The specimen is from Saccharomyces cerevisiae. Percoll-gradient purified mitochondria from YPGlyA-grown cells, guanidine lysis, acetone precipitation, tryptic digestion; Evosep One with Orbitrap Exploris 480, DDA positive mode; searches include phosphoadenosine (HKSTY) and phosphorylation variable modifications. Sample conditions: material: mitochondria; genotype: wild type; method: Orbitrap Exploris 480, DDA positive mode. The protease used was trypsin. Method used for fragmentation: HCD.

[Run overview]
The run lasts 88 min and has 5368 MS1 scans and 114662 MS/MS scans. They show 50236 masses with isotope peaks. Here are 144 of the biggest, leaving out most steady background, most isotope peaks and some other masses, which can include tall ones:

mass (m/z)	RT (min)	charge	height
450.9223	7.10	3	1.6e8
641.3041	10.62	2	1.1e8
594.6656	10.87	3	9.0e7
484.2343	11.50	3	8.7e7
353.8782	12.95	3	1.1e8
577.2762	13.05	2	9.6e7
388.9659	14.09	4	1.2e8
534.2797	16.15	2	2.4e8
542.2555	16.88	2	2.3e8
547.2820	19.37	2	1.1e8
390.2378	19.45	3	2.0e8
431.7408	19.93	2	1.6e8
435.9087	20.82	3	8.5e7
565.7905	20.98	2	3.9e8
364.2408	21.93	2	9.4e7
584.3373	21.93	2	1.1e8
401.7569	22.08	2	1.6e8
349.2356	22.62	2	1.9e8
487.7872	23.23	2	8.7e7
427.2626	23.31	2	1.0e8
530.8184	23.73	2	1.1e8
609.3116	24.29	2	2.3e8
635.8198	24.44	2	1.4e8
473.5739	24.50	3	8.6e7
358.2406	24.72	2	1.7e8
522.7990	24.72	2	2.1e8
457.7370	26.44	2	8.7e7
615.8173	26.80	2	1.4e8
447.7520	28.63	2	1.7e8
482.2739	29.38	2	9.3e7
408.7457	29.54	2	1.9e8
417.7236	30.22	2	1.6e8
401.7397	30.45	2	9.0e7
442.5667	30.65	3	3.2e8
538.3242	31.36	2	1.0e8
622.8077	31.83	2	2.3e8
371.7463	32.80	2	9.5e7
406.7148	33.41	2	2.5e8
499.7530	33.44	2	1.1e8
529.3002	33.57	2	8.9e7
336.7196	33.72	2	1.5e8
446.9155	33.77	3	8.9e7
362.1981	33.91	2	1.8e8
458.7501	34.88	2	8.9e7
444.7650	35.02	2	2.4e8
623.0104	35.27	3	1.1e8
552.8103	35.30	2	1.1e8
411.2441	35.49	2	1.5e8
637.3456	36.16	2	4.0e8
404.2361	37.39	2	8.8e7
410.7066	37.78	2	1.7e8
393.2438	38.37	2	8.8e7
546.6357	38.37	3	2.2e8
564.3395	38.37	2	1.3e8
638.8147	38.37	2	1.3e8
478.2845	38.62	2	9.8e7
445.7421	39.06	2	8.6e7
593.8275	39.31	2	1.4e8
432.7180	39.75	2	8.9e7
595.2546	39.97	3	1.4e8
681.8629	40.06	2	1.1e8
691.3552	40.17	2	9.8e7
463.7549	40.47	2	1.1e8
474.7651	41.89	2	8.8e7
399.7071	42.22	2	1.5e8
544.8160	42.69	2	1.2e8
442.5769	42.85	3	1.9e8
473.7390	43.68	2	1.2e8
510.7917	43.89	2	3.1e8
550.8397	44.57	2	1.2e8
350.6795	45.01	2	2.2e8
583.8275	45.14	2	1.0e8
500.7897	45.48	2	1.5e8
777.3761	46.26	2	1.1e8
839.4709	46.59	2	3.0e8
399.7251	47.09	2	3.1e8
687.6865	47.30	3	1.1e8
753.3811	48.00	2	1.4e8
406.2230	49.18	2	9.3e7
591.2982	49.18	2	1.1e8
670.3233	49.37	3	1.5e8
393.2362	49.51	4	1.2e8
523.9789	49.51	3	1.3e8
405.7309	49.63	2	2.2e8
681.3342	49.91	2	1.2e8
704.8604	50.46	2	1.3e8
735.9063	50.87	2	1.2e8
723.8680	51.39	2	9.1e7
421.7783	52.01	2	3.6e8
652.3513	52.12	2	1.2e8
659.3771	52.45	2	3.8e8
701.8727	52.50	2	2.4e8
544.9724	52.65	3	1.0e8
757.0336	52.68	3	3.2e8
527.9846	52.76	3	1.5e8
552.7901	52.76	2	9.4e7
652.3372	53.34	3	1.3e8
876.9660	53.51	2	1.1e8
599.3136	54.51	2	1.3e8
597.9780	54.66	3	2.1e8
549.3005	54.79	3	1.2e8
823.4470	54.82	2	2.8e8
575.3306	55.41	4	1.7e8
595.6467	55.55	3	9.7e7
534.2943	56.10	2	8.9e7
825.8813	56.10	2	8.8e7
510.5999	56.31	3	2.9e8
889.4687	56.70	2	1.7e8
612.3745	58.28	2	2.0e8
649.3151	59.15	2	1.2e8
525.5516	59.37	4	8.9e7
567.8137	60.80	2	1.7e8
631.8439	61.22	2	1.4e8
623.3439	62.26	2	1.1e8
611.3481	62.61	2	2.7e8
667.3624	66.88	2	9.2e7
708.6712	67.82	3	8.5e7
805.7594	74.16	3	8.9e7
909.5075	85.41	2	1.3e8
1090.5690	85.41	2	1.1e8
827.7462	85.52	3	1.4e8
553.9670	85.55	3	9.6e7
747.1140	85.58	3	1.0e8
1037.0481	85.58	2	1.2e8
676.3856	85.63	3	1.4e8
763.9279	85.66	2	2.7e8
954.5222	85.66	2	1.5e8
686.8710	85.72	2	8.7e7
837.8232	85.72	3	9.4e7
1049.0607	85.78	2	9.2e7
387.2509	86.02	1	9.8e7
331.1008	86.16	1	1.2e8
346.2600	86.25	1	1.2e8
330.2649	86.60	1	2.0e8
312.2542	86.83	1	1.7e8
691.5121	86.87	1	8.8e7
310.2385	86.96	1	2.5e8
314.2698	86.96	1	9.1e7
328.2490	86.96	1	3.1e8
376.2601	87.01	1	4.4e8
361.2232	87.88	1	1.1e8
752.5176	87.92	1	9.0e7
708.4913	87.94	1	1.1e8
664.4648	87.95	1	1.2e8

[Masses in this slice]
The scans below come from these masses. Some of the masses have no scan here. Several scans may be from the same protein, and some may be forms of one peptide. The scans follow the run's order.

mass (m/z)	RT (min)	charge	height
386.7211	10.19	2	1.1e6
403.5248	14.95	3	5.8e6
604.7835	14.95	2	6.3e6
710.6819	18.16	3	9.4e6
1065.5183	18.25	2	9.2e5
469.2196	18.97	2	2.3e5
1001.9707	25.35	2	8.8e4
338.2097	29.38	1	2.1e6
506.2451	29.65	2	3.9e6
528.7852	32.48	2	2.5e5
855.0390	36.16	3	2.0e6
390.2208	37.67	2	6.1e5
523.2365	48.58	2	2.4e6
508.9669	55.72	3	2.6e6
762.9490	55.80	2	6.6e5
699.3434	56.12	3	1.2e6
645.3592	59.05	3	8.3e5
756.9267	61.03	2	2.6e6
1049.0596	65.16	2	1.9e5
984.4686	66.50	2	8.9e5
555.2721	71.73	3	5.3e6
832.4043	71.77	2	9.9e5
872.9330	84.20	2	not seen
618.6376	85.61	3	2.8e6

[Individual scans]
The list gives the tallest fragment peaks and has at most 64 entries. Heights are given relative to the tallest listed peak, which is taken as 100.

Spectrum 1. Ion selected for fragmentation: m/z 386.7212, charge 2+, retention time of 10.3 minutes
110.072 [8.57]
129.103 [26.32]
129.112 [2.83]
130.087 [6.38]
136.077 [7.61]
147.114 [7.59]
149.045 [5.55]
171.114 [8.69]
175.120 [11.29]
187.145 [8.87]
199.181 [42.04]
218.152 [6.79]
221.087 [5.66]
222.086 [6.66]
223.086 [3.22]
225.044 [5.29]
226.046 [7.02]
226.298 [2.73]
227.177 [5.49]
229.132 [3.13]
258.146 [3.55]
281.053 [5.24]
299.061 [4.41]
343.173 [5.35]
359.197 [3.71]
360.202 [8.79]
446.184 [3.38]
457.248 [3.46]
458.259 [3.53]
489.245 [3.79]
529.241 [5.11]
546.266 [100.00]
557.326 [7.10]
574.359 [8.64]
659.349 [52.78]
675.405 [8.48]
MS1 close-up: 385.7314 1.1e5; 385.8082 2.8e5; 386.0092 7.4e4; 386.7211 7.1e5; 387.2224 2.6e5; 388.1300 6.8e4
Best hit: ILGENAR - 99%
Peak assignments:
171.114,internal LG
175.120,y1
199.181,a2
227.177,b2
229.132,y2-NH3
343.173,y3-NH3
360.202,y3
489.245,y4
529.241,y5-NH3
546.266,y5
659.349,y6

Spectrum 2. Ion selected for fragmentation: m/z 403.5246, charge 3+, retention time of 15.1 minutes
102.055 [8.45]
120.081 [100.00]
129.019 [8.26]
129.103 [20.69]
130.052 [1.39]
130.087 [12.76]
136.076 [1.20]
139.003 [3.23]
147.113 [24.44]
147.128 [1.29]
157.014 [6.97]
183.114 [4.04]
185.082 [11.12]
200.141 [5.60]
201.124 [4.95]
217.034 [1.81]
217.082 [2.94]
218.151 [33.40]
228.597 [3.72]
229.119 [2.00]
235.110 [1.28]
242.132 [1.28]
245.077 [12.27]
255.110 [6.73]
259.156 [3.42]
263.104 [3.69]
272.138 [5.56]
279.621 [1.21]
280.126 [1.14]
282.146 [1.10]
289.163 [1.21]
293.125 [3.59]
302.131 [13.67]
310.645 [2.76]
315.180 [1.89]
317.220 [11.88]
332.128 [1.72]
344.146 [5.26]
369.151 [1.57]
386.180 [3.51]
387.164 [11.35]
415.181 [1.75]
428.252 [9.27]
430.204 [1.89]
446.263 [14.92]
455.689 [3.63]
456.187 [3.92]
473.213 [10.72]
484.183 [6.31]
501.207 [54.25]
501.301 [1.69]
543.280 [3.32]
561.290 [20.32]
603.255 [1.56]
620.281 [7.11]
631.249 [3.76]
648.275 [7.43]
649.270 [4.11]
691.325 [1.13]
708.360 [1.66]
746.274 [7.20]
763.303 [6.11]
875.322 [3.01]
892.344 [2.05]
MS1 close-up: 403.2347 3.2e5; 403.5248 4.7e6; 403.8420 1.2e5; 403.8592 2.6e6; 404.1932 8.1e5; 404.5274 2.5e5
Best hit: DRDNFDEVAK - 99%
Peak assignments:
102.055,imm. E
120.081,imm. F
129.103,y1-H2O
130.087,y1-NH3
147.113,y1
185.082,b3-H2O²⁺
200.141,y2-H2O
201.124,y2-NH3
217.082,internal DE-CO
218.151,y2
229.119,internal EV
235.110,internal FD-CO
245.077,internal DE
255.110,b2-NH3
263.104,internal FD
272.138,b2
317.220,y3
344.146,internal DEV
369.151,b3-H2O
386.180,internal RDN
387.164,b3
415.181,internal DEVA
428.252,y4-H2O
446.263,y4
473.213,a4
484.183,b4-NH3
501.207,b4
543.280,y5-H2O
561.290,y5
620.281,a5
631.249,b5-NH3
648.275,b5
708.360,y6
746.274,b6-NH3
763.303,b6
875.322,b7-NH3
892.344,b7

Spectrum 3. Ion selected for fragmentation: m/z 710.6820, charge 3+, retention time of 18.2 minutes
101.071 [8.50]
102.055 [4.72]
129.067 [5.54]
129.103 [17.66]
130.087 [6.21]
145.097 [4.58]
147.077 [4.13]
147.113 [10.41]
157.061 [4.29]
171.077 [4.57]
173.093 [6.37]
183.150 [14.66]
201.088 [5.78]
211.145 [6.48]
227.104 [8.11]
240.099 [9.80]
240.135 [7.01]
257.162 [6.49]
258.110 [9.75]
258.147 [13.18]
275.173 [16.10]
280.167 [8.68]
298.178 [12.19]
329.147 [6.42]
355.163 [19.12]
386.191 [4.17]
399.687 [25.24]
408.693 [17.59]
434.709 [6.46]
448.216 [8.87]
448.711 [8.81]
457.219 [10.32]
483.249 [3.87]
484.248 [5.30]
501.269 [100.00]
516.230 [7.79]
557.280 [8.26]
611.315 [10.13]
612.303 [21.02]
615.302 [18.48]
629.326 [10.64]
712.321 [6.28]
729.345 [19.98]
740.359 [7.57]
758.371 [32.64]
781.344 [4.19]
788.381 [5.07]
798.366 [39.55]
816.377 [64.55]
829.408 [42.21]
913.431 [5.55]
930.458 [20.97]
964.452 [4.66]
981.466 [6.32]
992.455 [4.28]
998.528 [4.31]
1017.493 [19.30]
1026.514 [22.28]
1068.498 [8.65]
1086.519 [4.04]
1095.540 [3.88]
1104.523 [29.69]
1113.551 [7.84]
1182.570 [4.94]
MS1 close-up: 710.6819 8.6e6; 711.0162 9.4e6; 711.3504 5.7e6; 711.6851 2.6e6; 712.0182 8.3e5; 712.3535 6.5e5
Best hit: KEEEVNSPLSSTAEQPEQK - 99%
Peak assignments:
101.071,imm. Q
102.055,imm. E
129.103,y1-H2O
130.087,y1-NH3
145.097,internal TA-CO
147.113,y1
173.093,internal TA
183.150,internal PL-CO
201.088,internal AE
211.145,internal PL
227.104,internal PE
240.099,internal EQ-H2O
240.135,b2-H2O
257.162,y2-H2O
258.110,internal EQ
258.147,b2
275.173,y2
280.167,internal SPL-H2O
298.178,internal SPL
329.147,internal AEQ
355.163,internal EQP
399.687,b7-H2O²⁺
408.693,b7²⁺
448.216,b8-H2O²⁺
457.219,b8²⁺
484.248,y4-NH3
501.269,y4
516.230,b4
557.280,b10²⁺
611.315,y5-H2O
612.303,y5-NH3
615.302,b5
629.326,y5
712.321,b6-NH3
729.345,b6
740.359,y6-H2O
758.371,y6
788.381,a7
798.366,b7-H2O
816.377,b7
829.408,y7
913.431,b8
930.458,y8
1017.493,y9
1026.514,b9
1086.519,y10-H2O
1095.540,b10-H2O
1104.523,y10
1113.551,b10
1182.570,b11-H2O

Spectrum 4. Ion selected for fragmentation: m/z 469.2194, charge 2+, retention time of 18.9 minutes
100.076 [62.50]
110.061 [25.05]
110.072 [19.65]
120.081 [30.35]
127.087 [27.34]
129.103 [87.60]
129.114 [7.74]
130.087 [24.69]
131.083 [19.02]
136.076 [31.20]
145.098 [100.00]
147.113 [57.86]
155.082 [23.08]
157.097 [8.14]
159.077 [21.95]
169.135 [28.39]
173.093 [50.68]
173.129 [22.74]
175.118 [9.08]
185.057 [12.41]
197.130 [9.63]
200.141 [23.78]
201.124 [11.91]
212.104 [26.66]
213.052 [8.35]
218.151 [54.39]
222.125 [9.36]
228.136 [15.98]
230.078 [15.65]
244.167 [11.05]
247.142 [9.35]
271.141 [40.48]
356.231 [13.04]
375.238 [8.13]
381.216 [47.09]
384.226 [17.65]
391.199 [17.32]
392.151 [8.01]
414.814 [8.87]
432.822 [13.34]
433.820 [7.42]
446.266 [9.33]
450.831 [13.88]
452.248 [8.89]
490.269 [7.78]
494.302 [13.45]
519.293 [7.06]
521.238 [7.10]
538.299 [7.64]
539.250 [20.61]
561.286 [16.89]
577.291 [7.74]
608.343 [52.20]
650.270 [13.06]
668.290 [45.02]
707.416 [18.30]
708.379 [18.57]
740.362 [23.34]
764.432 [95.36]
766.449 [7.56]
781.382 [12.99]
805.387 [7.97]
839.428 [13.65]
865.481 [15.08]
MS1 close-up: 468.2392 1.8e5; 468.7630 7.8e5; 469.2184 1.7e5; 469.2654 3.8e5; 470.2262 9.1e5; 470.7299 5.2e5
Compared with scan 2, the neutral mass is about 271.13 Da lighter. The peaks in common include scan 2's y1, y2, y4 and y5. Shifted by that mass: that scan's b4 to 230.078 (b2 here).
Best hit: DNFDEVAK - 98%
Peak assignments:
120.081,imm. F
129.103,y1-H2O
130.087,y1-NH3
147.113,y1
200.141,y2-H2O
201.124,y2-NH3
213.052,b2-NH3
218.151,y2
230.078,b2
446.266,y4
561.286,y5

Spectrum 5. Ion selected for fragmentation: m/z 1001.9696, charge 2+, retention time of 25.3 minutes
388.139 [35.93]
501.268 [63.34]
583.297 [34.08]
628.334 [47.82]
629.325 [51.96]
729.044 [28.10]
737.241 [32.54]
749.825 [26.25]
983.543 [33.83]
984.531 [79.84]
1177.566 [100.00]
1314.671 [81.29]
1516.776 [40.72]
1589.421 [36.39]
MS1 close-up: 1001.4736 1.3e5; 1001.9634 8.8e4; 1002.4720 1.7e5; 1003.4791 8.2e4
Best hit: EEEVNSPLSSTAEQPEQK via the M+1 peak - 55%
Peak assignments:
388.139,b3
501.268,y4
629.325,y5
1314.671,y12

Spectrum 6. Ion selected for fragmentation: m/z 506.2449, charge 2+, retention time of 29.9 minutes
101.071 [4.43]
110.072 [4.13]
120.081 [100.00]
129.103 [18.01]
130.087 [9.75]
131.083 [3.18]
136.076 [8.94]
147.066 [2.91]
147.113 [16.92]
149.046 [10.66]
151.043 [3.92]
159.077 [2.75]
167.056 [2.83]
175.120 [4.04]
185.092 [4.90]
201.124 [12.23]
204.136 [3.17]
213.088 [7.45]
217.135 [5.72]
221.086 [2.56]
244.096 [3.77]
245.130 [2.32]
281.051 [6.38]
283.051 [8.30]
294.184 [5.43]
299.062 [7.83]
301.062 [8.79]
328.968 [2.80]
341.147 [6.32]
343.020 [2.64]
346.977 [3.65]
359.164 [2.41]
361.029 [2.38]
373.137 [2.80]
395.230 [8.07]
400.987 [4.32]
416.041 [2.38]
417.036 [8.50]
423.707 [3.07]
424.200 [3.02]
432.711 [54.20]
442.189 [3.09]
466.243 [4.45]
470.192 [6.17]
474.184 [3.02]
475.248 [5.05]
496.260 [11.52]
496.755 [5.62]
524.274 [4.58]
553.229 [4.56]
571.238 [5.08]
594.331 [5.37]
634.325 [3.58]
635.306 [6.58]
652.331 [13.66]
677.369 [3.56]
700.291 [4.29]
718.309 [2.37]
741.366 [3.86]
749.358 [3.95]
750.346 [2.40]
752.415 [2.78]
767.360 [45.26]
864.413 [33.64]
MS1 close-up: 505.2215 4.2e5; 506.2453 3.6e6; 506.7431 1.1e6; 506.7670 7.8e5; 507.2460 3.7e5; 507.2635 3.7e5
Best hit: FPDQETFK - 99%
Peak assignments:
101.071,imm. Q
120.081,imm. F
129.103,y1-H2O
130.087,y1-NH3
147.113,y1
185.092,internal PD-CO
213.088,internal PD
217.135,a2
244.096,internal DQ
245.130,b2
294.184,y2
341.147,internal PDQ
373.137,internal DQE
395.230,y3
423.707,y7-H2O²⁺
424.200,y7-NH3²⁺
432.711,y7²⁺
470.192,internal PDQE
474.184,internal DQET
524.274,y4
571.238,internal PDQET
634.325,y5-H2O
635.306,y5-NH3
652.331,y5
700.291,b6-H2O
718.309,b6
767.360,y6
864.413,y7

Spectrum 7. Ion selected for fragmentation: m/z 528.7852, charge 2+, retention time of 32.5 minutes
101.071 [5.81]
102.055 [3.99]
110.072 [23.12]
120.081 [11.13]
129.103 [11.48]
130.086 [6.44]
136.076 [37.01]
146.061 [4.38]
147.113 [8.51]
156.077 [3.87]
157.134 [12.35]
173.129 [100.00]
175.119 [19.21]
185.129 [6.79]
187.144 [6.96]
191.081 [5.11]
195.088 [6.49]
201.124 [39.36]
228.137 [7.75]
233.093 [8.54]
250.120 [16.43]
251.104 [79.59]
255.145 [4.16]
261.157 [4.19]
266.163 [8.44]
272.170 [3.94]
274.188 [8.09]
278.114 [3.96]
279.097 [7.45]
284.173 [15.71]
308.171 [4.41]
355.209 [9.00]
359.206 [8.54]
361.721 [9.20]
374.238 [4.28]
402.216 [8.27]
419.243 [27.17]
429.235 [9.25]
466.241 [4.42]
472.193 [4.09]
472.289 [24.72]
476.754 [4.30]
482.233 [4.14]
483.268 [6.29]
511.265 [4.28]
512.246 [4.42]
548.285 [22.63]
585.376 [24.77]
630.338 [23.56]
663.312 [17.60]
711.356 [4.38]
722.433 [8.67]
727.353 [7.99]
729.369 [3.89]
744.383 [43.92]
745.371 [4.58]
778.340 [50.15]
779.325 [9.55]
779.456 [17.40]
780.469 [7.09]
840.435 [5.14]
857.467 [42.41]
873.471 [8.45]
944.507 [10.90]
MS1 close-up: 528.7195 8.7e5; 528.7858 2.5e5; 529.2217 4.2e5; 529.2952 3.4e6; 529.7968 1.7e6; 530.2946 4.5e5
Best hit: NYGHIISPR - 99%
Peak assignments:
110.072,imm. H
136.076,imm. Y
175.119,y1
228.137,y4-NH3²⁺
250.120,a2
255.145,y2-NH3
272.170,y2
278.114,b2
308.171,internal GHI
359.206,y3
361.721,y6²⁺
472.193,b4
472.289,y4
585.376,y5
722.433,y6
779.456,y7

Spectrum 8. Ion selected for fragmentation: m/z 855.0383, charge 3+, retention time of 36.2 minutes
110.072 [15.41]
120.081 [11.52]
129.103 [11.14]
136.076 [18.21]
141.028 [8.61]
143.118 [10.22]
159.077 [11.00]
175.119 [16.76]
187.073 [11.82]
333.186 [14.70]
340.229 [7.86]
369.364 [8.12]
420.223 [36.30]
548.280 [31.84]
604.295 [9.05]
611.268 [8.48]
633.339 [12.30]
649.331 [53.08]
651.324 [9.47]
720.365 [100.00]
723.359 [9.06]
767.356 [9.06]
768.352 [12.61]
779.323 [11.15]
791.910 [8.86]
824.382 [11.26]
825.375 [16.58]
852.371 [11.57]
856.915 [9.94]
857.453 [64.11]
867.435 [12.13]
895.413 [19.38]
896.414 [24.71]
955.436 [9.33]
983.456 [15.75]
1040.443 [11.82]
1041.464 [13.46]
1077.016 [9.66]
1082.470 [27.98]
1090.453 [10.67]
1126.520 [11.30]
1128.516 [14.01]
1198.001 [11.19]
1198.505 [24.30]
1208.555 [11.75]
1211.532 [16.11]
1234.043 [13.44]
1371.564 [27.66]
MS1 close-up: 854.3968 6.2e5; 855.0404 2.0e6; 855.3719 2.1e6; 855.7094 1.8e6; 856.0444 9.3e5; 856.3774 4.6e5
Best hit: no peptide assigned

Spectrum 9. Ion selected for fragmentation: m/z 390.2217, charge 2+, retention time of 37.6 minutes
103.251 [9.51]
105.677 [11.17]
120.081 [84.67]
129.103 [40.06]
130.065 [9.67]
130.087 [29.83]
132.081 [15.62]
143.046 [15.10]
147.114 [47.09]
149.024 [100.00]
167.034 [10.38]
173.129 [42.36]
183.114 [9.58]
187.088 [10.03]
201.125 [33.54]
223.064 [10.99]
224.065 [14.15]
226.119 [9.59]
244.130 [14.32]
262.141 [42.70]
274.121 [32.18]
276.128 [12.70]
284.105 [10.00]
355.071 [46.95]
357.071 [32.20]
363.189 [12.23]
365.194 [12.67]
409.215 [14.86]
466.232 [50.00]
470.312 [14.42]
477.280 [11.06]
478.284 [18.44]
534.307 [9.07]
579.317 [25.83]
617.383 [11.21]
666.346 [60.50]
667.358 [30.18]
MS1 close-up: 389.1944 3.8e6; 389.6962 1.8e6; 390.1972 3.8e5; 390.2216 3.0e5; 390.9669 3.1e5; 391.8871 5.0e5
Best hit: LSIGFDK - 99%
Peak assignments:
120.081,imm. F
129.103,y1-H2O
130.087,y1-NH3
147.114,y1
173.129,a2
183.114,b2-H2O
201.125,b2
244.130,y2-H2O
262.141,y2
409.215,y3
466.232,y4
579.317,y5
666.346,y6

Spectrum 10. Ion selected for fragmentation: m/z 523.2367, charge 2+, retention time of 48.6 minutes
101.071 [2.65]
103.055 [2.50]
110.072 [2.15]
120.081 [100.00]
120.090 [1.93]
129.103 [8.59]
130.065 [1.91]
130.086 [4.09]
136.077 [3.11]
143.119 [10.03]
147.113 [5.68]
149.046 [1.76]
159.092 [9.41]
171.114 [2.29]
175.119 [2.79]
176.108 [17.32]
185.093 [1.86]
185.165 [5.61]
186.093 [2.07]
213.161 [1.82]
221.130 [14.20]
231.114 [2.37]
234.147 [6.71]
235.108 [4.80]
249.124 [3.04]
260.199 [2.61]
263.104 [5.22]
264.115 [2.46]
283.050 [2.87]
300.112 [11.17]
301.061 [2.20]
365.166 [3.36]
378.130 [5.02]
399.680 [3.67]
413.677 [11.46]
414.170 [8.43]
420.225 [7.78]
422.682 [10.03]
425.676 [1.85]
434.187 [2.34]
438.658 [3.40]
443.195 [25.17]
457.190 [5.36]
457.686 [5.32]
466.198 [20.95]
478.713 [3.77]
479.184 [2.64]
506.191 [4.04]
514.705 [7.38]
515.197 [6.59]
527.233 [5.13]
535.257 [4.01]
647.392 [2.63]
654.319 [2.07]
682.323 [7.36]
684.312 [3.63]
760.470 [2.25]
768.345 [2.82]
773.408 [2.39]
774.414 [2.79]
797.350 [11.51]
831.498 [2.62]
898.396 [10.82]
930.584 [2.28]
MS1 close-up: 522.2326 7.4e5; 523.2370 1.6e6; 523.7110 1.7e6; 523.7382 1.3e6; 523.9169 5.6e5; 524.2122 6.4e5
Best hit: FTDFDWSK - 99%
Peak assignments:
120.081,imm. F
129.103,y1-H2O
130.086,y1-NH3
147.113,y1
159.092,imm. W
221.130,a2
231.114,b2-H2O
234.147,y2
235.108,internal DF-CO
249.124,b2
263.104,internal DF
378.130,internal DFD
420.225,y3
535.257,y4
682.323,y5
797.350,y6
898.396,y7

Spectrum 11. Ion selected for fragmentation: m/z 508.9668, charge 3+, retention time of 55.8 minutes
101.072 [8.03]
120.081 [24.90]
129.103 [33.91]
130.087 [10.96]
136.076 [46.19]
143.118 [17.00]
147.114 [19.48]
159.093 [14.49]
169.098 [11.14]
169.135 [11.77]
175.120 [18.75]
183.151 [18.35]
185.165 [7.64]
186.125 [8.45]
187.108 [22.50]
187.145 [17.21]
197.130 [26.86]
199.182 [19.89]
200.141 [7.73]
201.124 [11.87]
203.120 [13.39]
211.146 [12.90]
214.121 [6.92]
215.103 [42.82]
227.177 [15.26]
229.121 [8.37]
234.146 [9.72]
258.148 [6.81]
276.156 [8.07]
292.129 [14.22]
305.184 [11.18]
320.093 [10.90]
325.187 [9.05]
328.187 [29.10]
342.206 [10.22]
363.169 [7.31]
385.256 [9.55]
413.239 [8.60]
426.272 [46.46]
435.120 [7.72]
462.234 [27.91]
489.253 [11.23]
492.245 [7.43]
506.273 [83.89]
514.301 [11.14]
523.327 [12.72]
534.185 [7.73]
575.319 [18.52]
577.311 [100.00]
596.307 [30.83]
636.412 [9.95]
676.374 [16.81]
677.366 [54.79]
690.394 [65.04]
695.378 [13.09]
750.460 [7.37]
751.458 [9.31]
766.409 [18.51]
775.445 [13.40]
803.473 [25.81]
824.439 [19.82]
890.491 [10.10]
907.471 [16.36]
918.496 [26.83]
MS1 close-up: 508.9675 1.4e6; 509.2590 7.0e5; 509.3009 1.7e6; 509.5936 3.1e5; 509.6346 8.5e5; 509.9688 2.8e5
Best hit: KSPIPLNVTIWEK - 99%
Peak assignments:
129.103,y1-H2O
130.087,y1-NH3
147.114,y1
159.093,imm. W
258.148,y2-H2O
276.156,y2
325.187,internal PLN
426.272,b4
462.234,y3
523.327,b5
575.319,y4
636.412,b6
676.374,y5
690.394,y12-NH3²⁺
750.460,b7
775.445,y6

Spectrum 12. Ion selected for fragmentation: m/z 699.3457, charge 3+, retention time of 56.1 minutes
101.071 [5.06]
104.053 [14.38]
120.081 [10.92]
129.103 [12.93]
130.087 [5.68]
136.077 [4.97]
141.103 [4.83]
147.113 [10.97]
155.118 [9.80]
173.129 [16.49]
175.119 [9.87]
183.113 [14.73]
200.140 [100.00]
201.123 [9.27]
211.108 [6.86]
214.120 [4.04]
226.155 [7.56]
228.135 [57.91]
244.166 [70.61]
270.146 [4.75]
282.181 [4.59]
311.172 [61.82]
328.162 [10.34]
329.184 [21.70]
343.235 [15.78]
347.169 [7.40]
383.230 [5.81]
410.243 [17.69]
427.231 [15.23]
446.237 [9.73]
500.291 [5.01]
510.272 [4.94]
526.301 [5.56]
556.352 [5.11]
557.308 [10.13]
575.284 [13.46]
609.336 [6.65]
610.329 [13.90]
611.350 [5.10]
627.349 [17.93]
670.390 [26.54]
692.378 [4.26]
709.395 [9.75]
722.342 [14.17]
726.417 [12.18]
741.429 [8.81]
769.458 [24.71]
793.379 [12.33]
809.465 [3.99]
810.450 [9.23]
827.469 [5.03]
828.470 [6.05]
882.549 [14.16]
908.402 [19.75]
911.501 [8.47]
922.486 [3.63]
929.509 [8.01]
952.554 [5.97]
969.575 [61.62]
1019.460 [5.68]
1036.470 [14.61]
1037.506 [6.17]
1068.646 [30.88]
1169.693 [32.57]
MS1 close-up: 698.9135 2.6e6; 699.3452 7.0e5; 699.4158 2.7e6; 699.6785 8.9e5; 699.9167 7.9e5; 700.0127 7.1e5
Best hit: KGSQGVIASTMQDAFEVGDR - 99%
Peak assignments:
101.071,imm. Q
104.053,imm. M
120.081,imm. F
175.119,y1
270.146,b6-H2O²⁺
347.169,y3
446.237,y4
557.308,b6
575.284,y5
670.390,b7
722.342,y6
741.429,b8
793.379,y7
810.450,b9-H2O
828.470,b9
908.402,y8
911.501,b10-H2O
929.509,b10
1019.460,y9-NH3
1036.470,y9

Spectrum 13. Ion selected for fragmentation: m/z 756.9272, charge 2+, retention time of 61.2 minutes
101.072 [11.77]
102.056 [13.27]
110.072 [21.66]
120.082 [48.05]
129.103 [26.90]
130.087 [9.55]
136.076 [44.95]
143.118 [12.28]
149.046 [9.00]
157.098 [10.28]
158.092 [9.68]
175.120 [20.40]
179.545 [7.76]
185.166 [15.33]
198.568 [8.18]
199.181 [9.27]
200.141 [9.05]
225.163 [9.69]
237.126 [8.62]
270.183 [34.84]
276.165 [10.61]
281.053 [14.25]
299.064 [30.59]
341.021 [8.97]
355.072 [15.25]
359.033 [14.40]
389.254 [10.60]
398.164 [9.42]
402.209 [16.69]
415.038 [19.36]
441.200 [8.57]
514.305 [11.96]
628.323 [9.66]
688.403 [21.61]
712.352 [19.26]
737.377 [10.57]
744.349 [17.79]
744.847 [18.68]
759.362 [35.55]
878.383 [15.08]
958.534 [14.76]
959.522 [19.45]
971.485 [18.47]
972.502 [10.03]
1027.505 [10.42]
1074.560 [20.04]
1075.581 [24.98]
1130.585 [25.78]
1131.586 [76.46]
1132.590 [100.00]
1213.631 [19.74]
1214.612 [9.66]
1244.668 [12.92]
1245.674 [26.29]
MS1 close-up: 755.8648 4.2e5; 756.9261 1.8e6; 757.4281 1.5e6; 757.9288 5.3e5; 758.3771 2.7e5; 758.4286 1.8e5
Best hit: VGIIGN(deam)GNVALDITR - 75%; or VGIIGNGN(deam)VALDITR - 15%
Peak assignments for the leading candidate:
129.103,a2
157.098,b2
158.092,y1-NH3
175.120,y1
270.183,b3
276.165,y2
389.254,y3
688.403,y6
958.534,y9
1130.585,y11

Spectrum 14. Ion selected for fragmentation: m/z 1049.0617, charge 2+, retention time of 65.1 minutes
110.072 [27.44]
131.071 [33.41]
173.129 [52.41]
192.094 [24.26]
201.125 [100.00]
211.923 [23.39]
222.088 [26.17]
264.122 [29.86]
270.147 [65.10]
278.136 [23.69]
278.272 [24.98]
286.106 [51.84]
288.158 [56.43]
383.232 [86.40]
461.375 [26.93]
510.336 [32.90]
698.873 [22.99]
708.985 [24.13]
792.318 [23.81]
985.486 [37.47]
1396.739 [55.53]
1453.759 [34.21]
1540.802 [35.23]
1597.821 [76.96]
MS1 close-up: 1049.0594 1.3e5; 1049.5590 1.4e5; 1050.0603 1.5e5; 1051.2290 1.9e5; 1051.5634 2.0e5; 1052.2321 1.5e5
Best hit: TVSIVGSGPSGFYTAYHLLK - 90%
Peak assignments:
110.072,imm. H
173.129,a2
201.125,b2
270.147,b3-H2O
288.158,b3
383.232,b4-H2O
698.873,y12²⁺
1396.739,y12
1453.759,y13
1540.802,y14
1597.821,y15

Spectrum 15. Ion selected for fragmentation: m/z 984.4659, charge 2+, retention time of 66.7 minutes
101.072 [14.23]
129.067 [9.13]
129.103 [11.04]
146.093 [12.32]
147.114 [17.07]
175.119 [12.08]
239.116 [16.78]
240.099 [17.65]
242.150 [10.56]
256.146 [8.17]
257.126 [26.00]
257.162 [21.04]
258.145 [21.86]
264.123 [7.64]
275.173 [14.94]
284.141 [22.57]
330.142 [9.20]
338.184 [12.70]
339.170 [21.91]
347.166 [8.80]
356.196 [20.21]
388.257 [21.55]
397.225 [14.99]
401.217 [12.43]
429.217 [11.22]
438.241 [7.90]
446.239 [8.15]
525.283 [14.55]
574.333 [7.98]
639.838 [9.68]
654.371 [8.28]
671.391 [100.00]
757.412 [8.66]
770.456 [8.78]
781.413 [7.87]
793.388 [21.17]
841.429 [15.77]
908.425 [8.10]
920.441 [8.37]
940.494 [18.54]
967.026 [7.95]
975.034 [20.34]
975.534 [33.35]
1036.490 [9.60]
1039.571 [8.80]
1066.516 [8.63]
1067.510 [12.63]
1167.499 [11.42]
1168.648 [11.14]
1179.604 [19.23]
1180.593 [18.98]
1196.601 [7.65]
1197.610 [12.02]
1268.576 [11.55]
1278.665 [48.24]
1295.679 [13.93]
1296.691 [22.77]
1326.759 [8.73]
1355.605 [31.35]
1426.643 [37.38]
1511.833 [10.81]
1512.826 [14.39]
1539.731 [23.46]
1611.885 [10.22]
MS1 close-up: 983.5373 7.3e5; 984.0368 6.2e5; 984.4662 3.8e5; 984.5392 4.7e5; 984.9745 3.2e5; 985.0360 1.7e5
Relative to scan 12, this peptide measures about 128.10 Da lighter. Shared peaks include that scan's y1, y3, y4, y7 and y9. Shifted by that mass: that scan's b6 to 429.217 (b5 here).
Best hit: GSQGVIASTMQDAFEVGDR - 99%
Peak assignments:
101.072,imm. Q
175.119,y1
330.142,b4
347.166,y3
401.217,a5
429.217,b5
446.239,y4
793.388,y7
908.425,y8
1036.490,y9
1167.499,y10
1268.576,y11
1355.605,y12
1426.643,y13
1539.731,y14

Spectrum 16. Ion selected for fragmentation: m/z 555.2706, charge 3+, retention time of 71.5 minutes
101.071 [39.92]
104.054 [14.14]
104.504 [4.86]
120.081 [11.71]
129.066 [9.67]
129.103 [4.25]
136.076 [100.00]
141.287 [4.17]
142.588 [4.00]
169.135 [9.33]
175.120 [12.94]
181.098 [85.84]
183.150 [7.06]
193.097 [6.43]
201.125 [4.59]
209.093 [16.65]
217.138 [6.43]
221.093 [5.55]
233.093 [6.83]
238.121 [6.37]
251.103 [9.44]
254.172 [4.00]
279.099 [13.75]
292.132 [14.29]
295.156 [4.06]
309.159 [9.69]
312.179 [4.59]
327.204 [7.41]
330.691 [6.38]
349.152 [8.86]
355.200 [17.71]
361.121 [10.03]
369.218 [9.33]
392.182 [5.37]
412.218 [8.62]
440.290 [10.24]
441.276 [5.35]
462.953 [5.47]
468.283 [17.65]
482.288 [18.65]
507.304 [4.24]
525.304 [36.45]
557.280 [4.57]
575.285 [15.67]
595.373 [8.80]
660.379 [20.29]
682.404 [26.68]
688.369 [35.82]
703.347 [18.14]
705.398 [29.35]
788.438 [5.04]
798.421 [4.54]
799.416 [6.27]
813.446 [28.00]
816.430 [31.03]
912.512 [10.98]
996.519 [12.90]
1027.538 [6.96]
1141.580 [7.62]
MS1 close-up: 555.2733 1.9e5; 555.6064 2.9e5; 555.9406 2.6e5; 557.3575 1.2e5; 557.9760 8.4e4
Best hit: YDLMNDVMSLGIHR - 99%
Peak assignments:
104.054,imm. M
136.076,imm. Y
175.120,y1
251.103,a2
279.099,b2
295.156,y2-NH3
312.179,y2
361.121,internal MND
392.182,b3
482.288,y4
595.373,y5
682.404,y6
813.446,y7
912.512,y8
1027.538,y9
1141.580,y10

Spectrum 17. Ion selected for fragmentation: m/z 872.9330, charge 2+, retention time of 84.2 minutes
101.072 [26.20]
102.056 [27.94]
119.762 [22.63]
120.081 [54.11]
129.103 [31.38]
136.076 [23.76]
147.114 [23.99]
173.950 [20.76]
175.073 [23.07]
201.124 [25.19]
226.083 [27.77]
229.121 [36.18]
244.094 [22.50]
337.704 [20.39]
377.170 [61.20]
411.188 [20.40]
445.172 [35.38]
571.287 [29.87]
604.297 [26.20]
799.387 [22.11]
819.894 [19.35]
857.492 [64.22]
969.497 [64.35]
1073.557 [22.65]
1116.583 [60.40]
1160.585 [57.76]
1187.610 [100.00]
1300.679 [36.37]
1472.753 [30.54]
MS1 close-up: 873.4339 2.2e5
Best hit: AGGSGDIAFGLLDHAESK - 90%
Peak assignments:
101.072,a2
102.056,imm. E
120.081,imm. F
129.103,y1-H2O
147.114,y1
201.124,internal DI-CO
229.121,internal DI
445.172,b6
571.287,y5
799.387,y7
969.497,y9
1116.583,y10
1187.610,y11
1300.679,y12
1472.753,y14

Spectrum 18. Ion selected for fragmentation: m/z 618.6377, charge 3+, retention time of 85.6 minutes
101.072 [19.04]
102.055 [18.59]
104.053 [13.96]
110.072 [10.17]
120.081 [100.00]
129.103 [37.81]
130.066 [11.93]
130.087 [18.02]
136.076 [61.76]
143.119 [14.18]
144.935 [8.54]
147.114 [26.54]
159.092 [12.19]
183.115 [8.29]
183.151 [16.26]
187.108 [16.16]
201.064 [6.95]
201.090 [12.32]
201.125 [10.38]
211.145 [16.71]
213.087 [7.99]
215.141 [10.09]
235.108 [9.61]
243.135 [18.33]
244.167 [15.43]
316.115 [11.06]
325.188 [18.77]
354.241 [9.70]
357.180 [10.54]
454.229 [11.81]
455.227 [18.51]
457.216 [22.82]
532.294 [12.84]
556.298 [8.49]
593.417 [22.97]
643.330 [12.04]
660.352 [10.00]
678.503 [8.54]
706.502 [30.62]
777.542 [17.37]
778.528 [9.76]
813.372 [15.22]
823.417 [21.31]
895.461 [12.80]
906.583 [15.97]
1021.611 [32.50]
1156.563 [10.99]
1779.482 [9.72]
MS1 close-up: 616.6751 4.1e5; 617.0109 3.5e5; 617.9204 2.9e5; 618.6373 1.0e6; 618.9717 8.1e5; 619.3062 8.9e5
Best hit: IENPLMDFAYQQWAK - 99%
Peak assignments:
101.072,imm. Q
102.055,imm. E
104.053,imm. M
120.081,imm. F
129.103,y1-H2O
130.087,y1-NH3
136.076,imm. Y
147.114,y1
159.092,imm. W
183.151,internal PL-CO
201.125,y2-NH3
211.145,internal PL
215.141,a2
235.108,internal AY
243.135,b2
325.188,internal NPL
357.180,b3
454.229,b4
457.216,internal PLMD
532.294,y4
643.330,y5-NH3
660.352,y5
813.372,b7
823.417,y6
1156.563,y9

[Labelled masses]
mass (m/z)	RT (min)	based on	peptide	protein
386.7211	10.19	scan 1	ILGENAR	ETR1
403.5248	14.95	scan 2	DRDNFDEVAK	ETR1
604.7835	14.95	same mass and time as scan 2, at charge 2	DRDNFDEVAK	ETR1
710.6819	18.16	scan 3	KEEEVNSPLSSTAEQPEQK	a variant or close relative of COQ5
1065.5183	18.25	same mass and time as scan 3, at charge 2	KEEEVNSPLSSTAEQPEQK	a variant or close relative of COQ5
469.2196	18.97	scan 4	DNFDEVAK	ETR1
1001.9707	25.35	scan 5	EEEVNSPLSSTAEQPEQK via the M+1 peak (uncertain)	a variant or close relative of COQ5, if the peptide is right
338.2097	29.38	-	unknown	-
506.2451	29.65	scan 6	FPDQETFK	COQ5
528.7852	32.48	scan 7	NYGHIISPR	ETR1
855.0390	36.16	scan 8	unknown	-
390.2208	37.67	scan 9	LSIGFDK	ARH1
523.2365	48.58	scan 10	FTDFDWSK	ARH1
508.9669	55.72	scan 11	KSPIPLNVTIWEK	ARH1
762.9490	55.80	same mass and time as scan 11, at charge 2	KSPIPLNVTIWEK	ARH1
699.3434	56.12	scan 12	KGSQGVIASTMQDAFEVGDR	ARH1
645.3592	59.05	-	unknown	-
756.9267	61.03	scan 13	VGIIGN(deam)GNVALDITR (uncertain)	ARH1
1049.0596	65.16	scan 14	TVSIVGSGPSGFYTAYHLLK	ARH1
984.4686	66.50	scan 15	GSQGVIASTMQDAFEVGDR	ARH1
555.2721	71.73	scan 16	YDLMNDVMSLGIHR	COQ5
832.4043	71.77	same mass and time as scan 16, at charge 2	YDLMNDVMSLGIHR	COQ5
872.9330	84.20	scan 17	AGGSGDIAFGLLDHAESK	COQ5
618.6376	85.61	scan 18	IENPLMDFAYQQWAK	COQ5

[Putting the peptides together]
- Scans 1, 2, 4 and 7: 4 peptides of Enoyl-[acyl-carrier-protein] reductase, mitochondrial (ETR1, P38071). These scans cover residues 209-218, 248-254 and 333-341 of its 380 residues.
- Scans 3, 6, 16, 17 and 18: 5 peptides of 2-methoxy-6-polyprenyl-1,4-benzoquinol methylase, mitochondrial (COQ5, P49017) or of its close relatives. Scan 5 may belong here too.
- Scans 9, 10, 11, 12, 13, 14 and 15: 7 peptides of Probable NADPH:adrenodoxin oxidoreductase, mitochondrial (ARH1, P48360). These scans cover residues 17-49, 161-168, 172-186, 375-381 and 410-429 of its 493 residues.